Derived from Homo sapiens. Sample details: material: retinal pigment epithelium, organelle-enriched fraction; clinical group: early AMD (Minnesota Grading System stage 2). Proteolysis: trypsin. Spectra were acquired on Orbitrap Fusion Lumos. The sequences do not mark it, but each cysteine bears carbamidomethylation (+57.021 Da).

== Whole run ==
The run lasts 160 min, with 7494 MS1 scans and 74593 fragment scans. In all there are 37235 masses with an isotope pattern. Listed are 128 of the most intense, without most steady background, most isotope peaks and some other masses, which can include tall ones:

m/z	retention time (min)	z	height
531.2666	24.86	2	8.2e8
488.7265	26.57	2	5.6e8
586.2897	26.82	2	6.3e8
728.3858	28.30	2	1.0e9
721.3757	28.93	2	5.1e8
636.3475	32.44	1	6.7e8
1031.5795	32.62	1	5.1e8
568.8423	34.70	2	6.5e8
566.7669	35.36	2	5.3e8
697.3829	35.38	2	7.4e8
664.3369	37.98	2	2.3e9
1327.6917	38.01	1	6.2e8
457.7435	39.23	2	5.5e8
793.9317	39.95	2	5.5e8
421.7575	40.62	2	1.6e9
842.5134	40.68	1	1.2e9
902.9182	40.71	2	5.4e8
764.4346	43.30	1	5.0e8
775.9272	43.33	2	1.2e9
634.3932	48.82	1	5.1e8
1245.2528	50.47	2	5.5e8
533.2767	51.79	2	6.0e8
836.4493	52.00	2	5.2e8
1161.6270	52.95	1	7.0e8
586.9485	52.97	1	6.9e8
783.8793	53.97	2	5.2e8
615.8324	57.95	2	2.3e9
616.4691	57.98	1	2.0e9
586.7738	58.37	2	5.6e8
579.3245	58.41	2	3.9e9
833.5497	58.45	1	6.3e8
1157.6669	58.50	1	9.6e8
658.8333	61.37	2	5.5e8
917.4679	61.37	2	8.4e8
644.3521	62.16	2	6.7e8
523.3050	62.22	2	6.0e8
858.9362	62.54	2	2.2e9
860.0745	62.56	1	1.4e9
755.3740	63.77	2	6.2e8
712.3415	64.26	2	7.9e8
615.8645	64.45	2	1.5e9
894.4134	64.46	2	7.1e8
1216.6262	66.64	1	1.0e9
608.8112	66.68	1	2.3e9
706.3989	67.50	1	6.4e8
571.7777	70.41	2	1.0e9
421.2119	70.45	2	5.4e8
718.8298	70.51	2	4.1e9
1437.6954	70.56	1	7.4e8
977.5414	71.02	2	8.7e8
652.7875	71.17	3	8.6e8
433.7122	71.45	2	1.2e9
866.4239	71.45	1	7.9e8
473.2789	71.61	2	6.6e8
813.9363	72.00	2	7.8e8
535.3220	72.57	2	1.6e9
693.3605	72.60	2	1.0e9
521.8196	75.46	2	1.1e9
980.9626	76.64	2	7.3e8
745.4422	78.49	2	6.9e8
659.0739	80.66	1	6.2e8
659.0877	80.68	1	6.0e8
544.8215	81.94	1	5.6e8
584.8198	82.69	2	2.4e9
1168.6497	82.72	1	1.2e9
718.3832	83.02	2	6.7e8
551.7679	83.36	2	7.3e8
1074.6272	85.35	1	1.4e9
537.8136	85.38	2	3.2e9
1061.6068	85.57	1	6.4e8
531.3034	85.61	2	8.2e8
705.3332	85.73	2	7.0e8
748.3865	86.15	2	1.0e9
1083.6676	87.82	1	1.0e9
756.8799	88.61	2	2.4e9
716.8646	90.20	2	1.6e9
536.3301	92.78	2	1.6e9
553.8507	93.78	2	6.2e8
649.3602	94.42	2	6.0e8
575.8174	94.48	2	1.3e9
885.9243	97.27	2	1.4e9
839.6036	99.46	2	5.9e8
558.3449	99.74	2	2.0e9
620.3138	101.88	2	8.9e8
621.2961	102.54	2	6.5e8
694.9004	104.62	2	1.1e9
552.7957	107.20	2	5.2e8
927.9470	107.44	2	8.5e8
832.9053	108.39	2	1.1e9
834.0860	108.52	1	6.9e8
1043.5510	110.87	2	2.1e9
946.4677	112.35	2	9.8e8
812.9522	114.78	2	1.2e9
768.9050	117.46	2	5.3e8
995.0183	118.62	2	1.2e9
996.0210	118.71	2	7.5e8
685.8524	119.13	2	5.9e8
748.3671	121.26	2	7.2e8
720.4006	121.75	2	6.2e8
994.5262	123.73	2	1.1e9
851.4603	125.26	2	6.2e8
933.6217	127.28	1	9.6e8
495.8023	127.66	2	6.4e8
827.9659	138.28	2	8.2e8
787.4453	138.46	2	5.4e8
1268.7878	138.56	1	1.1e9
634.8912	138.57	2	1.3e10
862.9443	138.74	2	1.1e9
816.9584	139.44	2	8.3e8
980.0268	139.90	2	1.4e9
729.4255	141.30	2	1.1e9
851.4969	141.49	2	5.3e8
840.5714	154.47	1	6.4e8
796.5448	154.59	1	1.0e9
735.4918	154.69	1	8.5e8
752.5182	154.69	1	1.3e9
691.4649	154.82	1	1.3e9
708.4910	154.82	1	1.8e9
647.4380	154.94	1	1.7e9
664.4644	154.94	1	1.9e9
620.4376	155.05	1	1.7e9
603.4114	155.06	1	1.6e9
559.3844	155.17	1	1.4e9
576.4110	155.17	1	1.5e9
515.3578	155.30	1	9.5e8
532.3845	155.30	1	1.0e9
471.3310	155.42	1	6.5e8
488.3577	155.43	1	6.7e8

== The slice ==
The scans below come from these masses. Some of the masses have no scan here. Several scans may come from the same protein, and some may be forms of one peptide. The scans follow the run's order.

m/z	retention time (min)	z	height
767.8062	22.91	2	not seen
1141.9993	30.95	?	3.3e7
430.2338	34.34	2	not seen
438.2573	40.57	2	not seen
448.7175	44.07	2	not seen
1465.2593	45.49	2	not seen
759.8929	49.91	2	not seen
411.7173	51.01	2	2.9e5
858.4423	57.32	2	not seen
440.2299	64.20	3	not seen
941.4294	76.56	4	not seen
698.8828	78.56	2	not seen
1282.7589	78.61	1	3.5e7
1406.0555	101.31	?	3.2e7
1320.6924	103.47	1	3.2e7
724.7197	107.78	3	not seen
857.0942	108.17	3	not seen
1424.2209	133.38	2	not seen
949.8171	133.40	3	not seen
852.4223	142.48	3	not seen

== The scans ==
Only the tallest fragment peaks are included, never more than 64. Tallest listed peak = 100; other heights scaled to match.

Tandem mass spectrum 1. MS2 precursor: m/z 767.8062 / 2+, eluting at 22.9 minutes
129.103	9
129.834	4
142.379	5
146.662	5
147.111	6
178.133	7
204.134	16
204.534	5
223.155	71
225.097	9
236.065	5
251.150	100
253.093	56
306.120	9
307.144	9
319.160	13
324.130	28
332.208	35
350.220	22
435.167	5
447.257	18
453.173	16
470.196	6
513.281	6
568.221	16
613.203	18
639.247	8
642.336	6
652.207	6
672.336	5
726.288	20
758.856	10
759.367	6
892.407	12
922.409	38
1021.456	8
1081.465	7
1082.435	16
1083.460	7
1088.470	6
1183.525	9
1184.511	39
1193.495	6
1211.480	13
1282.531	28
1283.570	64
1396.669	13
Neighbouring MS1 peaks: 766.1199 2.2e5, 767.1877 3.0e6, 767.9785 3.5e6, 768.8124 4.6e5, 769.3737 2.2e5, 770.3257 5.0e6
Fragment matches: 147.111 -> y1 +K, 307.144 -> y2 +C, 568.221 -> y4 +CT, 726.288 -> y6 +SA, 922.409 -> y8 +PV, 1082.435 -> y9 +C, 1211.480 -> y10 +E, 1282.531 -> y11 +A, 253.093 -> b2 +DH, 324.130 -> b3 +A, 453.173 -> b4 +E, 613.203 -> b5 +C, 129.103 -> y1-18, 306.120 -> b3-18, 435.167 -> b4-18, 225.097 -> a2
Call: DHAECPVSACTCK
Certainty: confident, 99%
Likely co-fragmented peptide: HLVYESDQNKDGK (2+, m/z 766.87): 204.134 -> y2, 251.150 -> b2, 319.160 -> y3, 350.220 -> b3, 447.257 -> y4, 513.281 -> b4, 1183.525 -> y10

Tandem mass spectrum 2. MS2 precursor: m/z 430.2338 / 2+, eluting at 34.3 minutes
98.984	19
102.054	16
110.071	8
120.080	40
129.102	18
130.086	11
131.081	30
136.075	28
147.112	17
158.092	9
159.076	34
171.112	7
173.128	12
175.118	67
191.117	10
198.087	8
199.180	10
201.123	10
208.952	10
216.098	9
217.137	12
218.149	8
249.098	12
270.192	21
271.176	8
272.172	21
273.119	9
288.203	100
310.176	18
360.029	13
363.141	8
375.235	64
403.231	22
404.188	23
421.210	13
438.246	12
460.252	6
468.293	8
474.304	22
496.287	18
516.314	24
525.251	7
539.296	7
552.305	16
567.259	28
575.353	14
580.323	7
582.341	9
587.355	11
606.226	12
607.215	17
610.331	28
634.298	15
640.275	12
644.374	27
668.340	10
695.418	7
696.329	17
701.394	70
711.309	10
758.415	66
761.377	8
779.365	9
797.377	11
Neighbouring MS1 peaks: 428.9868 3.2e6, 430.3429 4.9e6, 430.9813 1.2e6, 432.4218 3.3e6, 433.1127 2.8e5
Fragment matches: 175.118 -> y1 +R, 288.203 -> y2 +L, 403.231 -> y3 +D, 516.314 -> y4 +L, 587.355 -> y5 +A, 644.374 -> y6 +G, 701.394 -> y7 +G, 758.415 -> y8 +G, 159.076 -> b2 +TG, 216.098 -> b3 +G, 273.119 -> b4 +G, 158.092 -> y1-17, 270.192 -> y2-18, 271.176 -> y2-17, 198.087 -> b3-18, 131.081 -> a2
Call: TGGGALDLR
Certainty: confident, 99%

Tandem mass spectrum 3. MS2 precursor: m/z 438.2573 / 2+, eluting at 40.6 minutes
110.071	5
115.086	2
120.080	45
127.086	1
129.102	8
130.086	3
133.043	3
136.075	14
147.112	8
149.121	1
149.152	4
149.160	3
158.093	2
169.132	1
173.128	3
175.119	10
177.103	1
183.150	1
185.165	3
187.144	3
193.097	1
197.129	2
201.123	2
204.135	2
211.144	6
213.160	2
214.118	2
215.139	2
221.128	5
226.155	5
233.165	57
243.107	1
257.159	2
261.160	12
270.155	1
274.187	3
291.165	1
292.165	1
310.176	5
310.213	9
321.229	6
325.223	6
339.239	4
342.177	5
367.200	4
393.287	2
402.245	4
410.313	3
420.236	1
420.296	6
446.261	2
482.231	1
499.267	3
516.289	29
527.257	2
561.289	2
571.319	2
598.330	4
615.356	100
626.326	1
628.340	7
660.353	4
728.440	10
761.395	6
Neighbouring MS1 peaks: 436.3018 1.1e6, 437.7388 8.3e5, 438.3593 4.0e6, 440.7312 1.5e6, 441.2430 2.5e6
Fragment matches: 175.119 -> y1 +R, 274.187 -> y2 +V, 402.245 -> y3 +Q, 516.289 -> y4 +N, 615.356 -> y5 +V, 728.440 -> y6 +I, 261.160 -> b2 +FI, 158.093 -> y1-17, 257.159 -> y2-17, 499.267 -> y4-17, 598.330 -> y5-17, 233.165 -> a2, 185.165 -> IV-28 internal, 213.160 -> IV internal, 214.118 -> VN internal, 243.107 -> NQ internal, 342.177 -> VNQ internal, 120.080 -> immonium F
Call: FIVNQVR
Certainty: confident, 99%

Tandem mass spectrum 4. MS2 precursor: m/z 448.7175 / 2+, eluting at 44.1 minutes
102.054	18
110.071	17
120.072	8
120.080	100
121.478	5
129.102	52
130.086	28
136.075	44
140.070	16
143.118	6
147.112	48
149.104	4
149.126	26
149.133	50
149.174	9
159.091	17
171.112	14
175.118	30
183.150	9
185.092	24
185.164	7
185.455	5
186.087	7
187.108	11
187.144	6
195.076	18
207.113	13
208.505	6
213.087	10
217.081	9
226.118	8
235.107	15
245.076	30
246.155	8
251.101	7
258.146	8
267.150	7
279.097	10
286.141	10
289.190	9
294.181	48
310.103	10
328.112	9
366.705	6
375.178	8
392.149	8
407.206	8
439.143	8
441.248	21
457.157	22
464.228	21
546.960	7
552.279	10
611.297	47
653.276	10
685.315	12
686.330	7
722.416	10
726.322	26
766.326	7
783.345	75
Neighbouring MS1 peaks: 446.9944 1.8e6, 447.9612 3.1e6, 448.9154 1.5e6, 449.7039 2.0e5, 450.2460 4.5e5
Fragment matches: 175.118 -> y1 +R, 407.206 -> y3 +MT, 464.228 -> y4 +G, 611.297 -> y5 +F, 726.322 -> y6 +D, 783.345 -> y7 +G, 171.112 -> b2 +IG, 286.141 -> b3 +D, 766.326 -> y7-17, 143.118 -> a2, 258.146 -> a3, 120.080 -> immonium F
Call: IGDFGMTR
Certainty: confident, 99%

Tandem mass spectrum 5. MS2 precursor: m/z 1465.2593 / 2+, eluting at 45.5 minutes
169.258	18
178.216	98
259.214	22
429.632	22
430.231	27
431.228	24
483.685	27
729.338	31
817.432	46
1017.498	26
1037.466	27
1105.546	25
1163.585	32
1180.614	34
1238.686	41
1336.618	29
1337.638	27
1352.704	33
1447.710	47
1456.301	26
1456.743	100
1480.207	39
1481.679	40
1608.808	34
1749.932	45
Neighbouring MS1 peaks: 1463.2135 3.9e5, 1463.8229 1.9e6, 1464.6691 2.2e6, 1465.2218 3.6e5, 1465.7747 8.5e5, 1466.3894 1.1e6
Fragment matches: 817.432 -> y8, 1238.686 -> y12, 1352.704 -> y13 +N, 1749.932 -> y17, 729.338 -> b6, 1180.614 -> b10, 1163.585 -> b10-17, 1456.743 -> p-17^2
Call: QTFTHNPLLQPGKDNPPNIPSSSSKPK
Certainty: possible, 60%

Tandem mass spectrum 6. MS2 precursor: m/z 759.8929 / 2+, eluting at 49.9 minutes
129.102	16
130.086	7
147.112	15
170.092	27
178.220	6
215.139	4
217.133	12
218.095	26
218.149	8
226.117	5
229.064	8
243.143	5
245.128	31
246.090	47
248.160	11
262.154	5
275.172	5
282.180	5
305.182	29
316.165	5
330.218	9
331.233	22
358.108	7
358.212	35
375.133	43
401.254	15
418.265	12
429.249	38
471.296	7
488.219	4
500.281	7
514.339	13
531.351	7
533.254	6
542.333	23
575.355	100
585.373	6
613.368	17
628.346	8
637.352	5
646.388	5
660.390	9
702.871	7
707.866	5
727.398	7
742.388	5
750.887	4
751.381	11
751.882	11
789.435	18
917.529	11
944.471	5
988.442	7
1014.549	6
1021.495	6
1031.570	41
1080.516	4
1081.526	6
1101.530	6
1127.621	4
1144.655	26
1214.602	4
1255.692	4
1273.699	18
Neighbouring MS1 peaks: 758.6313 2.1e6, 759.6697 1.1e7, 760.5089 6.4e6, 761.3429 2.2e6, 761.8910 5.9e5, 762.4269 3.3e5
Fragment matches: 147.112 -> y1 +K, 248.160 -> y2 +T, 305.182 -> y3 +G, 418.265 -> y4 +L, 531.351 -> y5 +L, 660.390 -> y6 +E, 789.435 -> y7 +E, 917.529 -> y8 +K, 1031.570 -> y9 +N, 1144.655 -> y10 +I, 1273.699 -> y11 +E, 637.352 -> y11^2, 702.871 -> y12^2 +M, 246.090 -> b2 +NM, 375.133 -> b3 +E, 488.219 -> b4 +I, 988.442 -> b8, 1101.530 -> b9 +L, 1214.602 -> b10 +L, 129.102 -> y1-18, 130.086 -> y1-17, 1014.549 -> y9-17, 1127.621 -> y10-17, 1255.692 -> y11-18, 628.346 -> y11-18^2, 229.064 -> b2-17, 358.108 -> b3-17, 218.095 -> a2, 750.887 -> p-18^2, 751.381 -> p-17^2, 243.143 -> NK internal, 751.882 -> p-17^2 isotope
Call: NMEINKEELLGTK
Certainty: confident, 99%

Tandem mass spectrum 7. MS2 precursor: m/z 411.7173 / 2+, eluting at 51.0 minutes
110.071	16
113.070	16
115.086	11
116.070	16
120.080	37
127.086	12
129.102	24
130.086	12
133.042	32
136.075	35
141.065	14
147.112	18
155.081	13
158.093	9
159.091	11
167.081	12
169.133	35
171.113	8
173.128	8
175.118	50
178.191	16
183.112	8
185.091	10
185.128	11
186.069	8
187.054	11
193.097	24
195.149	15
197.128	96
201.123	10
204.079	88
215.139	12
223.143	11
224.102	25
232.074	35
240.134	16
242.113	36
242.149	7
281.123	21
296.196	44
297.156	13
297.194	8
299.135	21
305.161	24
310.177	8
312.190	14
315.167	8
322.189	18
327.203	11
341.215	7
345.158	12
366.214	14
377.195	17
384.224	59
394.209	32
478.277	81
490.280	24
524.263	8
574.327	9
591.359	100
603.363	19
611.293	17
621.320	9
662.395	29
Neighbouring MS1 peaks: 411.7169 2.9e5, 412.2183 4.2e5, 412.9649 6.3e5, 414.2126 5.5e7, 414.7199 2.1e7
Fragment matches: 175.118 -> y1 +R, 322.189 -> y2 +F, 478.277 -> y4 +GV, 591.359 -> y5 +L, 662.395 -> y6 +A, 232.074 -> b2 +CA, 345.158 -> b3 +L, 158.093 -> y1-17, 305.161 -> y2-17, 574.327 -> y5-17, 133.042 -> a1, 204.079 -> a2, 242.149 -> ALG internal, 341.215 -> ALGV internal, 120.080 -> immonium F
Call: CALGVFR
Certainty: confident, 99%

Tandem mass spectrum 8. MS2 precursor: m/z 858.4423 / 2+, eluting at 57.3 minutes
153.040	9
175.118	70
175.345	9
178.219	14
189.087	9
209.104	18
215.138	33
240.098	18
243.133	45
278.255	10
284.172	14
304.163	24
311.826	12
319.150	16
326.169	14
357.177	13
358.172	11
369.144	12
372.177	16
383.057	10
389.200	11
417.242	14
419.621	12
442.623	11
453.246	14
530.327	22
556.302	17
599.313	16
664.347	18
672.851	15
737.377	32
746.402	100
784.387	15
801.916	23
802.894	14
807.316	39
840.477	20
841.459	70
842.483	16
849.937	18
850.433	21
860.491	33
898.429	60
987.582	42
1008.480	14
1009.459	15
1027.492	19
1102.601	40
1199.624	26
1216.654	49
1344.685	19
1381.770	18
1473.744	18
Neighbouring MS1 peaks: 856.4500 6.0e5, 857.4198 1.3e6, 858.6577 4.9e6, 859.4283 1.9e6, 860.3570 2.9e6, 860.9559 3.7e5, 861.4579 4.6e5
Fragment matches: 175.118 -> y1 +R, 304.163 -> y2 +E, 417.242 -> y3 +I, 530.327 -> y4 +L, 746.402 -> y6 +SE, 987.582 -> y8 +KI, 1102.601 -> y9 +D, 1216.654 -> y10 +N, 672.851 -> y11^2 +Q, 1473.744 -> y12 +E, 737.377 -> y12^2, 801.916 -> y13^2 +E, 243.133 -> b2 +IE, 372.177 -> b3 +E, 1199.624 -> y10-17, 664.347 -> y11-17^2, 215.138 -> a2, 849.937 -> p-17^2, 358.172 -> NDK internal, 850.433 -> p-17^2 isotope
Call: IEEQNDKISELIER
Certainty: confident, 99%

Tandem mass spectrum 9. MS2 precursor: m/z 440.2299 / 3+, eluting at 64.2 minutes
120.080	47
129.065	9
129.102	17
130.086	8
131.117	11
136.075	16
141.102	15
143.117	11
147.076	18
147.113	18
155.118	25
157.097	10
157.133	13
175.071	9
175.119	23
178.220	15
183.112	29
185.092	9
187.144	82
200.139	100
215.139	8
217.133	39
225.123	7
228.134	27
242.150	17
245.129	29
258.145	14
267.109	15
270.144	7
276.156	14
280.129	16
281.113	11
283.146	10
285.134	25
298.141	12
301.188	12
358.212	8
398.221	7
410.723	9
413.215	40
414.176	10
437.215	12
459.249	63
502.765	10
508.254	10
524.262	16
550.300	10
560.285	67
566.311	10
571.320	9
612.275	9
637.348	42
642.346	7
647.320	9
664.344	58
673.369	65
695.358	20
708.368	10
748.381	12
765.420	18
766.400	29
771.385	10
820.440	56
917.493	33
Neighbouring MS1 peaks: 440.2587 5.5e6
Fragment matches: 147.113 -> y1 +K, 276.156 -> y2 +E, 413.215 -> y3 +H, 560.285 -> y4 +F, 673.369 -> y5 +I, 820.440 -> y6 +F, 410.723 -> y6^2, 917.493 -> y7 +P, 459.249 -> y7^2, 502.765 -> y8^2 +S, 228.134 -> b2 +NL, 129.102 -> y1-18, 130.086 -> y1-17, 258.145 -> y2-18, 298.141 -> b3-17, 200.139 -> a2, 147.076 -> SS-28 internal, 157.097 -> SP-28 internal, 175.071 -> SS internal, 185.092 -> SP internal, 217.133 -> PF-28 internal, 245.129 -> PF internal, 267.109 -> HE internal, 285.134 -> FH internal, 358.212 -> PFI internal, 398.221 -> IFH internal, 414.176 -> FHE internal, 642.346 -> PFIFH internal, 771.385 -> PFIFHE internal, 120.080 -> immonium F
Call: NLSSPFIFHEK
Certainty: confident, 99%

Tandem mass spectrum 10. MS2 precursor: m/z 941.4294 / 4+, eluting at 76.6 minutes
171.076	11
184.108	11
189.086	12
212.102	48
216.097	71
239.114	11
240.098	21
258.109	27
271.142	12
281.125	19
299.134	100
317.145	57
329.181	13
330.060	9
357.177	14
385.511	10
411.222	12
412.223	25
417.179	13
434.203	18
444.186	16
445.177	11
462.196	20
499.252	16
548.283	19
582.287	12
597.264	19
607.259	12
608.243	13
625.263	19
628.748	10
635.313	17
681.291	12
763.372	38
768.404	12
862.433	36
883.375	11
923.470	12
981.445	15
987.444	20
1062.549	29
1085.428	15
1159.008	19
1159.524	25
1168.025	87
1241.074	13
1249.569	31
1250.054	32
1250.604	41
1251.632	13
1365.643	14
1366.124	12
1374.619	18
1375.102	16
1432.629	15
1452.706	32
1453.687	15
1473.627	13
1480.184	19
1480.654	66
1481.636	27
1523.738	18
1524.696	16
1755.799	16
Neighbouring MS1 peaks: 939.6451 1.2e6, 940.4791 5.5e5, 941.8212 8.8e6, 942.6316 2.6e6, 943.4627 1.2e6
Fragment matches: 411.222 -> y3 +TYK, 548.283 -> y4 +H, 635.313 -> y5 +S, 763.372 -> y6 +Q, 862.433 -> y7 +V, 1062.549 -> y9 +SL, 1365.643 -> y12 +DTS, 1452.706 -> y13 +S, 1523.738 -> y14 +A, 1755.799 -> y16 +TM, 1168.025 -> y21^2, 1249.569 -> y22^2 +Y, 1374.619 -> y24^2 +SY, 1480.184 -> y26^2 +PN, 216.097 -> b2 +TN, 317.145 -> b3 +T, 1159.008 -> y21-18^2, 1159.524 -> y21-17^2, 299.134 -> b3-18, 412.223 -> b4-18, 499.252 -> b5-18, 171.076 -> ST-18 internal, 184.108 -> PN-28 internal, 189.086 -> ST internal, 212.102 -> PN internal, 239.114 -> TH internal, 329.181 -> NTL internal, 462.196 -> PNSY internal, 625.263 -> PNSYY internal
Call: TNTLSTSVPNSYYPDETHTMASDTSSLVQSHTYK
Certainty: probable, 90%

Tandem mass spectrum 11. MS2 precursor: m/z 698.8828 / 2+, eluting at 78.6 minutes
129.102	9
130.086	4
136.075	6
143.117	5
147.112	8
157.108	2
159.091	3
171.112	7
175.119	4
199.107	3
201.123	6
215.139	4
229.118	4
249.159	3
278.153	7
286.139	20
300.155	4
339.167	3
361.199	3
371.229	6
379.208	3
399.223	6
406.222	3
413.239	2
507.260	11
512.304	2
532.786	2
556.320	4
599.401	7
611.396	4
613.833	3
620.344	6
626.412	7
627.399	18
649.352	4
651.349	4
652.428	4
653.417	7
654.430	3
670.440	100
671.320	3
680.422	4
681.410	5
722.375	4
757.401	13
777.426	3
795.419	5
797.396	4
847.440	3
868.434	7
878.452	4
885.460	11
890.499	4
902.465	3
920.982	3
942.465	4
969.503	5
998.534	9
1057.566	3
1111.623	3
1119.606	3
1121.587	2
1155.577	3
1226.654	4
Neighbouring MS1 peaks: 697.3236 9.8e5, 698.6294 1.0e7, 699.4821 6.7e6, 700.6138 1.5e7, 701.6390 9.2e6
Fragment matches: 147.112 -> y1 +K, 278.153 -> y2 +M, 507.260 -> y4 +TQ, 620.344 -> y5 +I, 757.401 -> y6 +H, 379.208 -> y6^2, 885.460 -> y7 +Q, 998.534 -> y8 +L, 1111.623 -> y9 +L, 556.320 -> y9^2, 1226.654 -> y10 +D, 613.833 -> y10^2, 649.352 -> y11^2 +A, 171.112 -> b2 +VA, 286.139 -> b3 +D, 399.223 -> b4 +L, 512.304 -> b5 +L, 777.426 -> b7 +QH, 890.499 -> b8 +I, 1119.606 -> b10 +TQ, 129.102 -> y1-18, 130.086 -> y1-17, 868.434 -> y7-17, 143.117 -> a2, 371.229 -> a4, 300.155 -> ADL internal, 413.239 -> ADLL internal
Call: VADLLQHITQMK
Certainty: confident, 99%

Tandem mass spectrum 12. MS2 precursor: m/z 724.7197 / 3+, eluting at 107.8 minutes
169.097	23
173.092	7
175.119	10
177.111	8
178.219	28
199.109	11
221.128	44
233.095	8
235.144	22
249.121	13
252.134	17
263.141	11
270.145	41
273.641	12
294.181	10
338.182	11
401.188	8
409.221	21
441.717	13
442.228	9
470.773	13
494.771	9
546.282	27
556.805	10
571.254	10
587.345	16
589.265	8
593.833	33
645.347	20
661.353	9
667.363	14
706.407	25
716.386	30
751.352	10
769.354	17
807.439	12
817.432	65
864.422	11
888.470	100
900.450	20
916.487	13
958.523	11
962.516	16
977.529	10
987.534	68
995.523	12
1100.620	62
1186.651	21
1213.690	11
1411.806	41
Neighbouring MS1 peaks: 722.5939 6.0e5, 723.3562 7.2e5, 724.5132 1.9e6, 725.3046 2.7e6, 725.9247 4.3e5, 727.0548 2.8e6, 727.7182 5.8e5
Fragment matches: 175.119 -> y1 +R, 338.182 -> y2 +Y, 409.221 -> y3 +A, 546.282 -> y4 +H, 273.641 -> y4^2, 645.347 -> y5 +V, 716.386 -> y6 +A, 817.432 -> y7 +T, 888.470 -> y8 +A, 987.534 -> y9 +V, 1100.620 -> y10 +L, 1411.806 -> y13 +PTI, 706.407 -> y13^2, 916.487 -> y17^2, 667.363 -> y19^3 +PA, 173.092 -> b2 +TA, 270.145 -> b3 +P, 442.228 -> b5 +AT, 252.134 -> b3-18, 169.097 -> AP internal, 199.109 -> TP internal, 233.095 -> TM internal, 401.188 -> PATM internal, 589.265 -> PATMST internal
Call: TAPATMSTPTILVATAVHAYR
Certainty: confident, 99%

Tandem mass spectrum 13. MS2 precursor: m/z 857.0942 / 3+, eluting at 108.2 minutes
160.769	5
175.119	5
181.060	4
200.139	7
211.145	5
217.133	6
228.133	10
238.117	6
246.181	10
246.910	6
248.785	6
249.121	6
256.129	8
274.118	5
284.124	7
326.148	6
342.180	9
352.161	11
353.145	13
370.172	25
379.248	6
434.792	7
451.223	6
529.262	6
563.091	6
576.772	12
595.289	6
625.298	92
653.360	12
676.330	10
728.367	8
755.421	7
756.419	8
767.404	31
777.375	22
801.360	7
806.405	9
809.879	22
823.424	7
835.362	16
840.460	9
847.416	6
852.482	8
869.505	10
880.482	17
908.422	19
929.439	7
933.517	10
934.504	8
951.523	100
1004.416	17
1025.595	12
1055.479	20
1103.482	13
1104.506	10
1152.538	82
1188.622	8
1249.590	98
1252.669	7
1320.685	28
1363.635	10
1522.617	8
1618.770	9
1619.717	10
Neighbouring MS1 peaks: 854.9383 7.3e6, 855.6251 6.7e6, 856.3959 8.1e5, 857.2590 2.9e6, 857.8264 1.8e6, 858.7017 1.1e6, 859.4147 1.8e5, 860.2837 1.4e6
Fragment matches: none made
Call: no peptide assigned

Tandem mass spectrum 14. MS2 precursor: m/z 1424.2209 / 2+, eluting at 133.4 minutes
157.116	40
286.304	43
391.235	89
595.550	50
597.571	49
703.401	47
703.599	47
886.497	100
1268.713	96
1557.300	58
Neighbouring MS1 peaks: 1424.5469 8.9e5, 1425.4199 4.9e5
Fragment matches: 391.235 -> y3 +PFK, 886.497 -> y8, 1268.713 -> y12
Call: DSAAPSPIPGADNLSADPVVSPPTSIPFK
Certainty: possible, 60%

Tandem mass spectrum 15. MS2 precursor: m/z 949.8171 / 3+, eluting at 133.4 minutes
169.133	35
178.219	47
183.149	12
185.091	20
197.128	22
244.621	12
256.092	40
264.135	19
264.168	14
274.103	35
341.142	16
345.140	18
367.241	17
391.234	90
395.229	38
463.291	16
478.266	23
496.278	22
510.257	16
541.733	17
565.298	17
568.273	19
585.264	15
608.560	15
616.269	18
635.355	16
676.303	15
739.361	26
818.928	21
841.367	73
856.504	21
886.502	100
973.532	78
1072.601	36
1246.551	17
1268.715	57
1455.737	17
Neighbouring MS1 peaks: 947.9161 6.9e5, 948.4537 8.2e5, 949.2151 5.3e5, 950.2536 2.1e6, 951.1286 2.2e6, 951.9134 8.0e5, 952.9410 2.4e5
Fragment matches: 391.234 -> y3 +PFK, 395.229 -> y7^2, 886.502 -> y8 +P, 973.532 -> y9 +S, 1072.601 -> y10 +V, 1268.715 -> y12 +PV, 274.103 -> b3 +DSA, 345.140 -> b4 +A, 739.361 -> b8, 478.266 -> y9-18^2, 256.092 -> b3-18, 169.133 -> PV-28 internal, 185.091 -> PS internal, 197.128 -> PV internal, 496.278 -> PPTSI internal, 568.273 -> PGADNL internal
Call: DSAAPSPIPGADNLSADPVVSPPTSIPFK
Certainty: probable, 90%

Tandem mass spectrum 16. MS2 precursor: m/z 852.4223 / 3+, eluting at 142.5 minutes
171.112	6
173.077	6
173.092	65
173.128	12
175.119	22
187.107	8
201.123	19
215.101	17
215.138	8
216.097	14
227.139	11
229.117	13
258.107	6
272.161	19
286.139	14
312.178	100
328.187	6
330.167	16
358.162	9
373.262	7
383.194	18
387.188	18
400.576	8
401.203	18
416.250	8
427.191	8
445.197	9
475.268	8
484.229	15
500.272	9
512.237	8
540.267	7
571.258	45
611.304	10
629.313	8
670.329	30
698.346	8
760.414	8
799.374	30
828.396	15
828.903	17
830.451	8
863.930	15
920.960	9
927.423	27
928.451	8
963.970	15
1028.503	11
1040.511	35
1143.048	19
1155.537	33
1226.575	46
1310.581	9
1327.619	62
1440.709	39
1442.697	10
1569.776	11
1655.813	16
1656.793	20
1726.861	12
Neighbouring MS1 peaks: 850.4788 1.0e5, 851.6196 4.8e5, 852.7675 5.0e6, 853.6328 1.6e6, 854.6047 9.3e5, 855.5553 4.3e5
Fragment matches: 175.119 -> y1 +R, 312.178 -> y2 +H, 484.229 -> y4 +GD, 571.258 -> y5 +S, 670.329 -> y6 +V, 799.374 -> y7 +E, 927.423 -> y8 +Q, 1040.511 -> y9 +L, 1155.537 -> y10 +D, 1226.575 -> y11 +A, 1327.619 -> y12 +T, 1440.709 -> y13 +L, 1655.813 -> y15 +SQ, 828.396 -> y15^2, 1726.861 -> y16 +A, 863.930 -> y16^2, 963.970 -> y18^2 +SL, 1028.503 -> y19^2 +E, 173.092 -> b2 +TA, 272.161 -> b3 +V, 387.188 -> b4 +D, 500.272 -> b5 +L, 629.313 -> b6 +E, 512.237 -> y9-17^2, 1310.581 -> y12-17, 611.304 -> b6-18, 698.346 -> b7-18, 171.112 -> AV internal, 173.128 -> SL-28 internal, 187.107 -> VS internal, 201.123 -> SL internal, 215.101 -> VD internal, 215.138 -> LT internal, 216.097 -> SQ internal, 229.117 -> DL internal, 258.107 -> QE internal, 286.139 -> AVD internal, 328.187 -> VDL internal, 330.167 -> LES internal, 358.162 -> DLE internal, 401.203 -> ESLA internal, 828.903 -> y15^2 isotope
Call: TAVDLESLASQLTADLQEVSGDHR
Certainty: confident, 99%

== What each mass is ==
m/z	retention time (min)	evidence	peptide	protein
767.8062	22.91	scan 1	DHAECPVSACTCK	MIOS
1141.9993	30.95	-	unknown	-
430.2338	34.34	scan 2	TGGGALDLR	RBP3
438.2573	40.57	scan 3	FIVNQVR	ARHGAP18
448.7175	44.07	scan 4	IGDFGMTR	INSR (or a close relative)
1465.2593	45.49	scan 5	QTFTHNPLLQPGKDNPPNIPSSSSKPK (uncertain)	OXA1L, if the peptide is right
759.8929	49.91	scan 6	NMEINKEELLGTK	MRPS35
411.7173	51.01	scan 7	CALGVFR	PSMD2
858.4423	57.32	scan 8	IEEQNDKISELIER	FKBP15
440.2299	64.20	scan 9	NLSSPFIFHEK	SLC7A2
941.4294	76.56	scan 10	TNTLSTSVPNSYYPDETHTMASDTSSLVQSHTYK	PTPRM
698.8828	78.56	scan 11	VADLLQHITQMK	PTPRM (or a close relative)
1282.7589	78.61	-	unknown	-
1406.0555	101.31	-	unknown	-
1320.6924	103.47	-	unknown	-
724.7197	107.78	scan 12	TAPATMSTPTILVATAVHAYR	FKBP15
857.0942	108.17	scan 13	unknown	-
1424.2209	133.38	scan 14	DSAAPSPIPGADNLSADPVVSPPTSIPFK (uncertain)	FKBP15, if the peptide is right
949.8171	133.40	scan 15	DSAAPSPIPGADNLSADPVVSPPTSIPFK	FKBP15
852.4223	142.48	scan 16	TAVDLESLASQLTADLQEVSGDHR	RBP3

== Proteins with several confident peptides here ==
- Scans 2 and 16: 2 peptides of Retinol-binding protein 3 (RBP3, P10745). These scans cover residues 259-267 and 675-698 of its 1247 residues.
- Scans 8, 12 and 15: 3 peptides of FK506-binding protein 15 (FKBP15, Q5T1M5). These scans cover residues 64-84, 306-334 and 588-601 of its 1219 residues. Scan 14 may belong here too.
- Scans 10 and 11: 2 peptides of Receptor-type tyrosine-protein phosphatase mu (PTPRM, P28827). These scans cover residues 829-862 and 882-893 of its 1452 residues. 1 of the peptides could also come from a close relative.